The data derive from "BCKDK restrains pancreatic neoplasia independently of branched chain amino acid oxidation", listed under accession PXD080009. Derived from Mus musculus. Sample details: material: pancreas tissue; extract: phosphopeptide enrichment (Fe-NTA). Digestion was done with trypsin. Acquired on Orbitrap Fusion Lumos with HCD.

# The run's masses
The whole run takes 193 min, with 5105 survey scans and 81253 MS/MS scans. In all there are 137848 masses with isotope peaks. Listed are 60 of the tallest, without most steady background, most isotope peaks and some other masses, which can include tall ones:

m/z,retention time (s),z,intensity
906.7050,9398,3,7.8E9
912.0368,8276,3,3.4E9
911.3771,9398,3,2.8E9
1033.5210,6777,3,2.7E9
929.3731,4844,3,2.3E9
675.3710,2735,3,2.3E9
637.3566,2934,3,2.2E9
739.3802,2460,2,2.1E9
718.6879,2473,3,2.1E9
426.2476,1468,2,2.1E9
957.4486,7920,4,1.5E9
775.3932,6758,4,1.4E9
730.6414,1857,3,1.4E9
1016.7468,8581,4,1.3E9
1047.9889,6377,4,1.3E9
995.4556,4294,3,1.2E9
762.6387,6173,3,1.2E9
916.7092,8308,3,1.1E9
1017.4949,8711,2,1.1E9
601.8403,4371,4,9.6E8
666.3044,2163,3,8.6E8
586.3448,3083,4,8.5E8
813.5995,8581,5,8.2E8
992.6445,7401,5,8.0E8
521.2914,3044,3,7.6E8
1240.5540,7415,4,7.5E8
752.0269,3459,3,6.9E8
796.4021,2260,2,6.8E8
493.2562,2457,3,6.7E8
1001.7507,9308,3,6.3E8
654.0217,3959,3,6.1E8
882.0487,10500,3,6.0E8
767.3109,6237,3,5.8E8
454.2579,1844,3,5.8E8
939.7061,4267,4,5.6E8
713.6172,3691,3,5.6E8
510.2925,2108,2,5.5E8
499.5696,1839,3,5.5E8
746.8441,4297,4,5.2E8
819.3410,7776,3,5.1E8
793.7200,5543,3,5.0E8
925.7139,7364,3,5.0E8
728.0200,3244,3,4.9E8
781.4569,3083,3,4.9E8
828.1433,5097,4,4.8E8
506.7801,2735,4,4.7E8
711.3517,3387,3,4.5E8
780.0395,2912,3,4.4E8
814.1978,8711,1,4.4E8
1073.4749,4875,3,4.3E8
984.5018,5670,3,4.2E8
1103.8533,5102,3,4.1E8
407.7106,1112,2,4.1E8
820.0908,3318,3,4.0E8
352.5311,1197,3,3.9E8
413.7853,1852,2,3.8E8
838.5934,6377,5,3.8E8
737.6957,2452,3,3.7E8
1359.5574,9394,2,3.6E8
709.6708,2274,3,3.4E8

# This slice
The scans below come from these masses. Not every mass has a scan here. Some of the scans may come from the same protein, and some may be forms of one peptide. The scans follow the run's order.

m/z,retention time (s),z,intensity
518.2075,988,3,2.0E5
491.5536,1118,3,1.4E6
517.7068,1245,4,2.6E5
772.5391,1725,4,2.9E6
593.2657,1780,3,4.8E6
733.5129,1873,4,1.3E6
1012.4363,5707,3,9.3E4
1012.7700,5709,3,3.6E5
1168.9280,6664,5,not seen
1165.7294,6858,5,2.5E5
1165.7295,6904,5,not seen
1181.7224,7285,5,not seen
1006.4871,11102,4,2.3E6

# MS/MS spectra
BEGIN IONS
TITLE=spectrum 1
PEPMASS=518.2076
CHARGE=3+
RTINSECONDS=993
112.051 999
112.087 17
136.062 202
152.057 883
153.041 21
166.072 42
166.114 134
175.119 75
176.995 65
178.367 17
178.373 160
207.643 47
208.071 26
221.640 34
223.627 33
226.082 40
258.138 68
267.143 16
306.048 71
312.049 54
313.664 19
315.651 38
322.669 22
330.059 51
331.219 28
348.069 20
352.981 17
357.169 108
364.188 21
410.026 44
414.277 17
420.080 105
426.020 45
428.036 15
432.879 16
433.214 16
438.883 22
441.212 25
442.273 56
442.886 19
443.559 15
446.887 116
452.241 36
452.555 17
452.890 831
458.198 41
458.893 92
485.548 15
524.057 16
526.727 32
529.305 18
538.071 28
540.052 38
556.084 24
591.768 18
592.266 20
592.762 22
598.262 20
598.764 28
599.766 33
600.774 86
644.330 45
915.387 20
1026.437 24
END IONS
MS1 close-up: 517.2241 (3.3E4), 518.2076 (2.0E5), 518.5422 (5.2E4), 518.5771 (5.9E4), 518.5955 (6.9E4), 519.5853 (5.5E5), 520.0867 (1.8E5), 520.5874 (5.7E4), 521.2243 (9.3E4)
Fragment matches:
imm(R-NH3)	112.09
y(2)^2	166.11
y(1)	175.12
b(1)^2	221.64
y(3)^2	223.63
y(4)-H3PO4^2	258.14
b(3)-H2O^2	313.66
y(5)-H3PO4^2	315.65
b(3)^2	322.67
y(2)	331.22
b(4)-H3PO4^2	364.19
a(1)	414.28
b(1)	442.27
precursor-H3PO4^3	485.55
b(2)	529.31
b(3)	644.33
First choice: [TMTpro]-HSDT[Phospho]DS[Phospho]DRR
Match confidence: high, 90%
Other candidates: none close

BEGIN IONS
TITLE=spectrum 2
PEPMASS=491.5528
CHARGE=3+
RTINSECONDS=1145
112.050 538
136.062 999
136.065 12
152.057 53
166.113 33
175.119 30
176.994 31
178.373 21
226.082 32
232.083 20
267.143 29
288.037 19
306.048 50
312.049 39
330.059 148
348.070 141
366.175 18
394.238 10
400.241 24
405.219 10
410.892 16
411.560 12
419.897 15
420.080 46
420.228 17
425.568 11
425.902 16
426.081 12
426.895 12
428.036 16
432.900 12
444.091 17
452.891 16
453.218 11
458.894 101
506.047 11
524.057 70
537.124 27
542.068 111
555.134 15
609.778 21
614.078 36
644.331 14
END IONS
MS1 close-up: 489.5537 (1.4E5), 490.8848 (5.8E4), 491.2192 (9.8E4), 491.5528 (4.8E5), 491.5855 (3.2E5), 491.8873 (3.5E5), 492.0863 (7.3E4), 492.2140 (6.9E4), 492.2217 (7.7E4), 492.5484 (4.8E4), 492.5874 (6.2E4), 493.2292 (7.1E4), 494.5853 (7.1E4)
Against scan 1, this peptide measures about 79.96 Da lighter. Recurring here: scan 1's b(3), y(1) and y(2)^2.
Fragment matches:
y(2)^2	166.11
y(1)	175.12
y(4)^2	267.14
y(6)-H3PO4^2	366.18
precursor-H3PO4^3	458.89
b(3)	644.33
First choice: [TMTpro]-HSDT[Phospho]DSDRR
Match confidence: moderate, 75%
Other candidates: [TMTpro]-HSDTDS[Phospho]DRR (very low, 10%)

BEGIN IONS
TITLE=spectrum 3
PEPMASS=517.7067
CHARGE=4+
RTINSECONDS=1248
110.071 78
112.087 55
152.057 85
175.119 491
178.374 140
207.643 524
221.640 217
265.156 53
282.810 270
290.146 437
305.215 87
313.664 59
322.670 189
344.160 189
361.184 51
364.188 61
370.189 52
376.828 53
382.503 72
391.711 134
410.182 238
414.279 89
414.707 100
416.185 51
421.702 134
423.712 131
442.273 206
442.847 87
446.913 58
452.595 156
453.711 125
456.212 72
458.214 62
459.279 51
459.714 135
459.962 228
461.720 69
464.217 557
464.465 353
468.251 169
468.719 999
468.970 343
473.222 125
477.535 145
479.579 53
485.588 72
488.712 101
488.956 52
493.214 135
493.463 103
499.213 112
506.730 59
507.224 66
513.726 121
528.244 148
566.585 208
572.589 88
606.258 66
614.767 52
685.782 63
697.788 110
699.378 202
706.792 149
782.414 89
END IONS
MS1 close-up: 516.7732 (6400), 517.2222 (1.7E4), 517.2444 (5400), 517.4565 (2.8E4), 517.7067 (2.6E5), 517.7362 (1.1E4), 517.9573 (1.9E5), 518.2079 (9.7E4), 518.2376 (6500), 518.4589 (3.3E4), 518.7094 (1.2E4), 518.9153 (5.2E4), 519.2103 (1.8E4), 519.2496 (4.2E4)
Compared with scan 1, the neutral mass is about 515.20 Da heavier. Shared peaks include that scan's b(1), b(1)^2, b(3)^2 and y(1). Shifted by that mass, divided by the ion's charge: that scan's y(2)^2 to 423.71 (y(6)^2 here).
Fragment matches:
imm(H)	110.07
imm(R-NH3)	112.09
y(1)	175.12
b(1)^2	221.64
b(2)^2	265.16
y(6)^3	282.81
y(2)	290.15
whole tag	305.22
b(3)-H2O^2	313.66
b(3)^2	322.67
b(4)-H3PO4^2	364.19
a(1)	414.28
y(6)-H2O^2	414.71
b(5)-H3PO4^2	421.70
y(6)^2	423.71
b(1)	442.27
precursor-H3PO4^4	493.21
precursor-H3PO4^4 M+1	493.46
First choice: [TMTpro]-HSDT[Phospho]DS[Phospho]DRREDDR
Match confidence: moderate, 65%
Other candidates: [TMTpro]-HS[Phospho]DTDS[Phospho]DRREDDR (very low, 30%)

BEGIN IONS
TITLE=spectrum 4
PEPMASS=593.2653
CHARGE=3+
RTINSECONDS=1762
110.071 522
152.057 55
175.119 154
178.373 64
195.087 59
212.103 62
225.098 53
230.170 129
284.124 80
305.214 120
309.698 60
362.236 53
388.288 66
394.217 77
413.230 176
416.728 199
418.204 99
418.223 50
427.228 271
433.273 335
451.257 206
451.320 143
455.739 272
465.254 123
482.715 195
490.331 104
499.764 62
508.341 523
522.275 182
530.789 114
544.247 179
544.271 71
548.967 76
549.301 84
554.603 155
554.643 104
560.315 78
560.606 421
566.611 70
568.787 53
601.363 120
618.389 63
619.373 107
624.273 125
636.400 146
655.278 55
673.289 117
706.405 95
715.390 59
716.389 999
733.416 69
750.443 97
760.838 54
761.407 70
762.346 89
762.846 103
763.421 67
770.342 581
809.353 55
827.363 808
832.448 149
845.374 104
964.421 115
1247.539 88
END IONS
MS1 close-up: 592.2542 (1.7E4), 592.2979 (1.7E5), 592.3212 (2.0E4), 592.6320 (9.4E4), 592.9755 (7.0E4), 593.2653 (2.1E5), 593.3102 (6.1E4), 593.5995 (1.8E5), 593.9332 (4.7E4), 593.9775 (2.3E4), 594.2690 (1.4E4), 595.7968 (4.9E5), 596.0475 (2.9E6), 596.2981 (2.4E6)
Fragment matches:
imm(H)	110.07
y(1)	175.12
int. HG	195.09
int. PAD	284.12
whole tag	305.21
b(1)	362.24
y(4)	418.20
b(6)-H2O^2	418.22
b(6)^2	427.23
b(2)	433.27
b(7)^2	455.74
y(10)-H3PO4^2	482.72
y(6)-H3PO4	544.25
precursor-H3PO4^3	560.61
b(9)^2	568.79
b(4)	601.36
y(13)-H3PO4^2	624.27
y(7)-H3PO4	673.29
b(5)	716.39
y(8)-H3PO4	770.34
y(9)-H3PO4	827.36
y(10)-H3PO4	964.42
y(13)-H3PO4	1247.54
First choice: [TMTpro]-GAPADHGPEGS[Phospho]GGER
Match confidence: very high, 99%
Other candidates: none close

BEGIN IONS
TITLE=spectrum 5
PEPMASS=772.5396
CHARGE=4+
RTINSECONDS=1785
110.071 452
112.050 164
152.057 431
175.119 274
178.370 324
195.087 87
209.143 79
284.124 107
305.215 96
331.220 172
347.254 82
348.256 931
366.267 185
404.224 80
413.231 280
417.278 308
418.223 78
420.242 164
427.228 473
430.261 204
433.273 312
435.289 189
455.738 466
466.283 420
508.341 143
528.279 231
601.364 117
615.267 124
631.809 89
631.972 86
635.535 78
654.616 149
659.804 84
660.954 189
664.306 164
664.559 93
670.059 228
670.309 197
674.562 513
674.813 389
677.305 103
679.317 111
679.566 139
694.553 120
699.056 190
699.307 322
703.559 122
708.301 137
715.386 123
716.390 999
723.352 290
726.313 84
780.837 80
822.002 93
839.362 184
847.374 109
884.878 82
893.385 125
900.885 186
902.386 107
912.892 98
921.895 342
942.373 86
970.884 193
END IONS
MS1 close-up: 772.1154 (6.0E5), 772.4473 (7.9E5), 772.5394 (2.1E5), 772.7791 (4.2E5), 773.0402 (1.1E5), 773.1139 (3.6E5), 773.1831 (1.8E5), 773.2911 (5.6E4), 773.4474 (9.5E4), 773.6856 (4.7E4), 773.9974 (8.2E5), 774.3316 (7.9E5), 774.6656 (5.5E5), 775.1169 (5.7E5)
Against scan 4, the neutral mass is about 1309.36 Da heavier. Recurring here: scan 4's b(2), b(4), b(5), b(6)^2, b(7)^2 and y(1).
Fragment matches:
imm(H)	110.07
y(1)	175.12
int. PAD	284.12
whole tag	305.22
y(2)	331.22
b(6)-H2O^2	418.22
b(6)^2	427.23
b(2)	433.27
b(7)^2	455.74
b(4)	601.36
b(11)-H3PO4^2	631.81
b(5)	716.39
First choice: [TMTpro]-GAPADHGPEGS[Phospho]GGERHS[Phospho]DT[Phospho]DS[Phospho]DRR
Match confidence: moderate, 70%
Other candidates: something unlisted (very low, 30%)

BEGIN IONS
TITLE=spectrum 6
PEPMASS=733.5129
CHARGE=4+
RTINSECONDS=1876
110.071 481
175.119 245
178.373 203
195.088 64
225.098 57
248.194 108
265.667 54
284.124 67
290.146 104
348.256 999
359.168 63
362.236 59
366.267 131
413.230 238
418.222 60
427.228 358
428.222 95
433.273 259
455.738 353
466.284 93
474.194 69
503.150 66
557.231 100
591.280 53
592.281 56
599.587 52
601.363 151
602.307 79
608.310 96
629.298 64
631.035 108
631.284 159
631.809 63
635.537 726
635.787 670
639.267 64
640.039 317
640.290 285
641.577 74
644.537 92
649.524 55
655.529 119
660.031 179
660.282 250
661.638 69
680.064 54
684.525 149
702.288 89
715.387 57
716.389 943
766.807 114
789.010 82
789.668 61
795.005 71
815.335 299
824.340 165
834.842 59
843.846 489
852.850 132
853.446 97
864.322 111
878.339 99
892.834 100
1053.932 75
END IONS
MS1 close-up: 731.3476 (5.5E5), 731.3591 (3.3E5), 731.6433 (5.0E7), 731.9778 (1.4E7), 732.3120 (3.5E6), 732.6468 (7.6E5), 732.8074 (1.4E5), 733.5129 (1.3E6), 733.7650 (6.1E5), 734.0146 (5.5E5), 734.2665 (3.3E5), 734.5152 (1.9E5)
Against scan 4, this peptide measures about 1153.25 Da heavier. Recurring here: that scan's b(1), b(2), b(4), b(5), b(6)^2, b(7)^2 and y(1).
Fragment matches:
imm(H)	110.07
y(1)	175.12
int. PAD	284.12
y(2)	290.15
y(3)-H3PO4	359.17
b(1)	362.24
b(6)-H2O^2	418.22
b(6)^2	427.23
b(2)	433.27
b(7)^2	455.74
y(4)-H3PO4	474.19
b(4)	601.36
b(11)-H3PO4^2	631.81
b(5)	716.39
b(6)	853.45
First choice: [TMTpro]-GAPADHGPEGS[Phospho]GGERHS[Phospho]DT[Phospho]DS[Phospho]DR
Match confidence: high, 85%
Other candidates: something unlisted (very low, 15%)

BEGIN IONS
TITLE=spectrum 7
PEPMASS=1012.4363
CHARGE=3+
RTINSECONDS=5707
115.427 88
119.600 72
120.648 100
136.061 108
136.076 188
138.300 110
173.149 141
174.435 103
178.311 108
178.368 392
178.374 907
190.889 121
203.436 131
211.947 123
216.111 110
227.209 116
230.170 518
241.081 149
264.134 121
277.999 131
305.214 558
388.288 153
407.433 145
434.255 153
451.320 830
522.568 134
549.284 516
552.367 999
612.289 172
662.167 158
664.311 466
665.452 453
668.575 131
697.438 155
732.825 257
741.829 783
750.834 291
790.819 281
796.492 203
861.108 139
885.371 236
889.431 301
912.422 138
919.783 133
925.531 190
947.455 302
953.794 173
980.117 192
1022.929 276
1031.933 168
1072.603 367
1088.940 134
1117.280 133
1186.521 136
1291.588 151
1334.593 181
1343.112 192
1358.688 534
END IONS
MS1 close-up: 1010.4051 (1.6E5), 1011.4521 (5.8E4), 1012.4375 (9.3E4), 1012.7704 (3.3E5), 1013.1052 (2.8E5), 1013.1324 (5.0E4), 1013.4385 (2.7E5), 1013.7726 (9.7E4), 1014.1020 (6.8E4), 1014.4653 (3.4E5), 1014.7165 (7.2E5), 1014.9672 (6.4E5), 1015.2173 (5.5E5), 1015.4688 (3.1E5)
Fragment matches:
whole tag	305.21
b(1)	434.26
y(1)	451.32
b(2)	549.28
y(2)	552.37
b(3)	664.31
y(3)	665.45
y(4)	796.49
b(5)-H3PO4	889.43
y(5)	925.53
y(6)	1072.60
y(9)	1358.69
First choice: [TMTpro]-EDDRS[Phospho]QHS[Phospho]SGNGNDFEMITK[TMTpro]
Match confidence: low, 50%
Other candidates: [TMTpro]-EDDRS[Phospho]QHSS[Phospho]GNGNDFEMITK[TMTpro] (very low, 35%); [TMTpro]-EDDRSQHS[Phospho]S[Phospho]GNGNDFEMITK[TMTpro] (very low, 15%)

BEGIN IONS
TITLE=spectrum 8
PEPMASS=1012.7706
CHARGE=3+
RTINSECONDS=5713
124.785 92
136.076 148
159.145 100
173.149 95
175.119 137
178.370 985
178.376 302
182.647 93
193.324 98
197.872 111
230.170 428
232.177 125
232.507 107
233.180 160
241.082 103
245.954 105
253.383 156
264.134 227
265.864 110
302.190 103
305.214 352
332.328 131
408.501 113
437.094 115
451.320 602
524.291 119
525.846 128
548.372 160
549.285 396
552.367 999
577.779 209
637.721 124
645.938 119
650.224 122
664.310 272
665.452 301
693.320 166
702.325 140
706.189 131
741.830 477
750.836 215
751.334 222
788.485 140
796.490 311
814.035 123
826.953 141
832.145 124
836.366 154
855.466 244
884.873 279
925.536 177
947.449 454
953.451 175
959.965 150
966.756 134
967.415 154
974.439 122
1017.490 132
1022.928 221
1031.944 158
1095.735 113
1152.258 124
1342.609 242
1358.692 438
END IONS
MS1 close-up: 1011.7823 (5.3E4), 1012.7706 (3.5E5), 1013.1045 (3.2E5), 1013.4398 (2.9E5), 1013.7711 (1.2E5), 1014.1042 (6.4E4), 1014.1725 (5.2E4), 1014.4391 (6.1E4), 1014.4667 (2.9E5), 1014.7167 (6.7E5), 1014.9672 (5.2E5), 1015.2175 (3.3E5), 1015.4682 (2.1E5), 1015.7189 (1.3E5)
Fragment matches:
whole tag	305.21
y(1)	451.32
b(2)	549.29
y(2)	552.37
b(7)-H3PO4^2	577.78
b(3)	664.31
y(3)	665.45
y(4)	796.49
y(5)	925.54
b(6)-H3PO4	1017.49
y(9)	1358.69
First choice: [TMTpro]-EDDRS[Phospho]QHS[Phospho]SGN[Deamidated]GNDFEMITK[TMTpro]
Match confidence: moderate, 80%
Other candidates: [TMTpro]-EDDRS[Phospho]QHS[Phospho]SGNGN[Deamidated]DFEMITK[TMTpro] (very low, 5%); something unlisted (very low, 15%)

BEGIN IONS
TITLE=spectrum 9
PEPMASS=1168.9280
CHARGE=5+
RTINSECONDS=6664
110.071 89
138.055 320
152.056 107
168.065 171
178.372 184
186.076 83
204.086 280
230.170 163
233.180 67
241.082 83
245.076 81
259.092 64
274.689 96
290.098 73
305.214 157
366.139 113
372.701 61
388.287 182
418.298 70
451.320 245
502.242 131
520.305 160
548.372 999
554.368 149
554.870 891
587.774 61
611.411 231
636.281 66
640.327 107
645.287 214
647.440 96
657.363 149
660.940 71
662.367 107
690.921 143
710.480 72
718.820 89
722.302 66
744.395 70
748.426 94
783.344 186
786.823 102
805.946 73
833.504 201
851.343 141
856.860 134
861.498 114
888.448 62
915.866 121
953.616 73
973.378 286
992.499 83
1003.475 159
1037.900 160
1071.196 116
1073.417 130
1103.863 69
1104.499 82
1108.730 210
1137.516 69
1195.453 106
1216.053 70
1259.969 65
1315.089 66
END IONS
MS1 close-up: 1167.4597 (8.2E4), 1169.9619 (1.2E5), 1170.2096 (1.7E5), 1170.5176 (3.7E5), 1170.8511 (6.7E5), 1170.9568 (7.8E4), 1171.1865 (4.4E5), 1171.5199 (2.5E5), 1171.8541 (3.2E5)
Fragment matches:
imm(H)	110.07
y(2)^2	274.69
whole tag	305.21
b(4)^2	372.70
y(1)	451.32
b(2)	520.31
y(2)	548.37
b(10)-NH3^2	636.28
y(3)	647.44
b(3)	657.36
y(7)^2	690.92
b(4)	744.40
y(8)^2	748.43
y(9)^2	805.95
y(5)	833.50
b(6)	888.45
y(12)^2	992.50
b(24)^3	1137.52
y(16)^2	1216.05
y(18)-H3PO4^2	1315.09
First choice: [TMTpro]-SQHSSGNGNDFEM[Oxidation]ITK[TMTpro]EELEQQT[Phospho]DGDC[Carbamidomethyl]DEEDDDK[TMTpro]DGEVPK[TMTpro]
Match confidence: low, 60%
Other candidates: [TMTpro]-SQHSSGNGNDFEM[Oxidation]IT[Phospho]K[TMTpro]EELEQQTDGDC[Carbamidomethyl]DEEDDDK[TMTpro]DGEVPK[TMTpro] (very low, 25%); something unlisted (very low, 15%)

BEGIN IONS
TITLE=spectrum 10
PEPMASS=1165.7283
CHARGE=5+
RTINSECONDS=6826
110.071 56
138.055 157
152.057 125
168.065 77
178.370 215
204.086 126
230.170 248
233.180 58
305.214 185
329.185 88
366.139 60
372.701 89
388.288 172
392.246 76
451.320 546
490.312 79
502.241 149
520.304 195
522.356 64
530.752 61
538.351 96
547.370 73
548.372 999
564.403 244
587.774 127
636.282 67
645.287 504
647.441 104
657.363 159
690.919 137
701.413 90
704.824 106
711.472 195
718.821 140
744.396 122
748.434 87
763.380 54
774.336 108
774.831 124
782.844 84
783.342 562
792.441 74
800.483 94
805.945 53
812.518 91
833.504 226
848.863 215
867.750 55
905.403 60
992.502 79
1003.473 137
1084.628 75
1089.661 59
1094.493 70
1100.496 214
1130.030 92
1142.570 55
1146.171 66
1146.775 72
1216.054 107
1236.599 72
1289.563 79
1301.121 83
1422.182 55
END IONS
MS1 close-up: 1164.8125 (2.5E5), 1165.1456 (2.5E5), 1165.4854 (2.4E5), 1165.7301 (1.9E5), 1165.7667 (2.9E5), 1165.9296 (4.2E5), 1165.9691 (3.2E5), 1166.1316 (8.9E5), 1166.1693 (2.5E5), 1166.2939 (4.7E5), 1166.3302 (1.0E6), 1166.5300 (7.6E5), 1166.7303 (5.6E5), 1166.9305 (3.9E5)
Fragment matches:
imm(H)	110.07
whole tag	305.21
b(3)^2	329.19
b(4)^2	372.70
b(1)	392.25
y(1)	451.32
b(2)	520.30
y(2)	548.37
b(10)-NH3^2	636.28
y(3)	647.44
b(3)	657.36
y(7)^2	690.92
b(4)	744.40
y(8)^2	748.43
b(12)-NH3^2	774.34
b(12)-NH3^2 M+1	774.83
b(12)^2	782.84
y(9)^2	805.95
y(5)	833.50
y(12)^2	992.50
y(14)^2	1130.03
y(16)^2	1216.05
First choice: [TMTpro]-SQHSSGNGNDFEMIT[Phospho]K[TMTpro]EELEQQTDGDC[Carbamidomethyl]DEEDDDK[TMTpro]DGEVPK[TMTpro]
Match confidence: low, 40%
Other candidates: [TMTpro]-SQHSSGNGNDFEMITK[TMTpro]EELEQQT[Phospho]DGDC[Carbamidomethyl]DEEDDDK[TMTpro]DGEVPK[TMTpro] (very low, 35%); [TMTpro]-SQHSS[Phospho]GNGNDFEMITK[TMTpro]EELEQQTDGDC[Carbamidomethyl]DEEDDDK[TMTpro]DGEVPK[TMTpro] (very low, 10%)

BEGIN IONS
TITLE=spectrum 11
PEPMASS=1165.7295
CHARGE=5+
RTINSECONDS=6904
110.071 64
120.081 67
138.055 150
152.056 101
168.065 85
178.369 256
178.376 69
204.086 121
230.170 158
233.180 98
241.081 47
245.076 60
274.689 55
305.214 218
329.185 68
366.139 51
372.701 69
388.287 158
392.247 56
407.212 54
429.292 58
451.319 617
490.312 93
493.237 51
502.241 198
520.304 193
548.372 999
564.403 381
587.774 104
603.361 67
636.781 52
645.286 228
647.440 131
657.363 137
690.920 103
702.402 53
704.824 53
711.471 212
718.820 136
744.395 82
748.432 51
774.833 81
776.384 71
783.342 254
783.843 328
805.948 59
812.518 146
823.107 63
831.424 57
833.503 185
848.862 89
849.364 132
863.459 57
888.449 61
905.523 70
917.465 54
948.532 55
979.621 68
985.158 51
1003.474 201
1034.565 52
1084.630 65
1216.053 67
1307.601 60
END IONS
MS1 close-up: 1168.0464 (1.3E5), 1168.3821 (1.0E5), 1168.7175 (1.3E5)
Fragment matches:
imm(H)	110.07
imm(F)	120.08
int. DE	245.08
y(2)^2	274.69
whole tag	305.21
b(3)^2	329.19
b(4)^2	372.70
b(1)	392.25
b(5)-H2O^2	407.21
y(1)	451.32
b(7)-NH3^2	493.24
b(2)	520.30
y(2)	548.37
y(3)	647.44
b(3)	657.36
y(7)^2	690.92
b(4)	744.40
y(8)^2	748.43
y(9)^2	805.95
b(5)	831.42
y(5)	833.50
y(10)^2	863.46
b(6)	888.45
y(6)	948.53
y(16)^2	1216.05
First choice: [TMTpro]-SQHSSGNGNDFEMIT[Phospho]K[TMTpro]EELEQQTDGDC[Carbamidomethyl]DEEDDDK[TMTpro]DGEVPK[TMTpro]
Match confidence: low, 45%
Other candidates: [TMTpro]-SQHSSGNGNDFEMITK[TMTpro]EELEQQT[Phospho]DGDC[Carbamidomethyl]DEEDDDK[TMTpro]DGEVPK[TMTpro] (low, 40%); [TMTpro]-SQHSS[Phospho]GNGNDFEMITK[TMTpro]EELEQQTDGDC[Carbamidomethyl]DEEDDDK[TMTpro]DGEVPK[TMTpro] (very low, 5%)

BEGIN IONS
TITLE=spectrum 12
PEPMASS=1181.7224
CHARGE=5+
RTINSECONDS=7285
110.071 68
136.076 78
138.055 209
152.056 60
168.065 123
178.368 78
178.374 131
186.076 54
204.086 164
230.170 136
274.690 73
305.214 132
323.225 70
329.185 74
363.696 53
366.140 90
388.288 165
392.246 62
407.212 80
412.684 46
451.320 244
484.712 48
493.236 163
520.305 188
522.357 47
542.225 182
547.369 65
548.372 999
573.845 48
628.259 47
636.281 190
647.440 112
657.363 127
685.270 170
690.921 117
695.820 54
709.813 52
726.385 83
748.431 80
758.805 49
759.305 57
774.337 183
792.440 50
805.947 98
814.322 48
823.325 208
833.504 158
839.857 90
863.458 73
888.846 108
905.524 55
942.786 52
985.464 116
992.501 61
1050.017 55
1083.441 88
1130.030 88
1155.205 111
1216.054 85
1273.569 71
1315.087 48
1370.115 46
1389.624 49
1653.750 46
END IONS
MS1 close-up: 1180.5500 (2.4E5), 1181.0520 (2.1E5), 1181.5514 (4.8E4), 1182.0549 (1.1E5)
Fragment matches:
imm(H)	110.07
y(2)^2	274.69
whole tag	305.21
b(3)^2	329.19
b(4)-H3PO4^2	363.70
b(1)	392.25
b(5)-H3PO4^2	407.21
b(4)^2	412.68
y(1)	451.32
b(6)^2	484.71
b(2)	520.31
y(2)	548.37
y(3)	647.44
b(3)	657.36
y(7)^2	690.92
b(4)-H3PO4	726.39
y(8)^2	748.43
int. TK[TMTpro]EE	792.44
y(9)^2	805.95
b(12)-NH3^2	814.32
y(5)	833.50
y(10)^2	863.46
y(12)^2	992.50
y(13)^2	1050.02
y(14)^2	1130.03
y(16)^2	1216.05
y(17)^2	1273.57
y(18)-H3PO4^2	1315.09
First choice: [TMTpro]-SQHS[Phospho]SGNGNDFEMITK[TMTpro]EELEQQT[Phospho]DGDC[Carbamidomethyl]DEEDDDK[TMTpro]DGEVPK[TMTpro]
Match confidence: moderate, 75%
Other candidates: [TMTpro]-SQHS[Phospho]SGNGNDFEMIT[Phospho]K[TMTpro]EELEQQTDGDC[Carbamidomethyl]DEEDDDK[TMTpro]DGEVPK[TMTpro] (very low, 20%)

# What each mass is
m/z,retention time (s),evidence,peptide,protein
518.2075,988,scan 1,[TMTpro]-HSDT[Phospho]DS[Phospho]DRR,Sec62
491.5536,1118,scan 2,[TMTpro]-HSDT[Phospho]DSDRR (site uncertain),Sec62
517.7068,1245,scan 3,[TMTpro]-HSDT[Phospho]DS[Phospho]DRREDDR (site uncertain),Sec62
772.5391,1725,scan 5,[TMTpro]-GAPADHGPEGS[Phospho]GGERHS[Phospho]DT[Phospho]DS[Phospho]DRR (uncertain),"Sec62, if the peptide is right"
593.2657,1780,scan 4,[TMTpro]-GAPADHGPEGS[Phospho]GGER,Sec62
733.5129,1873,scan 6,[TMTpro]-GAPADHGPEGS[Phospho]GGERHS[Phospho]DT[Phospho]DS[Phospho]DR,Sec62
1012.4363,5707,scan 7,[TMTpro]-EDDRS[Phospho]QHS[Phospho]SGNGNDFEMITK[TMTpro] (site uncertain),Sec62
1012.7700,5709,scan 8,[TMTpro]-EDDRS[Phospho]QHS[Phospho]SGN[Deamidated]GNDFEMITK[TMTpro] (uncertain),Sec62
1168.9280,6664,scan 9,[TMTpro]-SQHSSGNGNDFEM[Oxidation]ITK[TMTpro]EELEQQT[Phospho]DGDC[Carbamidomethyl]DEEDDDK[TMTpro]DGEVPK[TMTpro] (site uncertain),Sec62
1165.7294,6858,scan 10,[TMTpro]-SQHSSGNGNDFEMIT[Phospho]K[TMTpro]EELEQQTDGDC[Carbamidomethyl]DEEDDDK[TMTpro]DGEVPK[TMTpro] (site uncertain),Sec62
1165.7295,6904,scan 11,[TMTpro]-SQHSSGNGNDFEMIT[Phospho]K[TMTpro]EELEQQTDGDC[Carbamidomethyl]DEEDDDK[TMTpro]DGEVPK[TMTpro] (site uncertain),Sec62
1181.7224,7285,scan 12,[TMTpro]-SQHS[Phospho]SGNGNDFEMITK[TMTpro]EELEQQT[Phospho]DGDC[Carbamidomethyl]DEEDDDK[TMTpro]DGEVPK[TMTpro] (site uncertain),Sec62
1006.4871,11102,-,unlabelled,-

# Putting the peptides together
- Scans 1, 2, 3, 4, 6, 7, 8, 9, 10, 11 and 12: 6 peptides of Translocation protein SEC62 (Sec62, Q8BU14). These scans cover residues 325-392 of its 398 residues. Scan 5 may belong here too.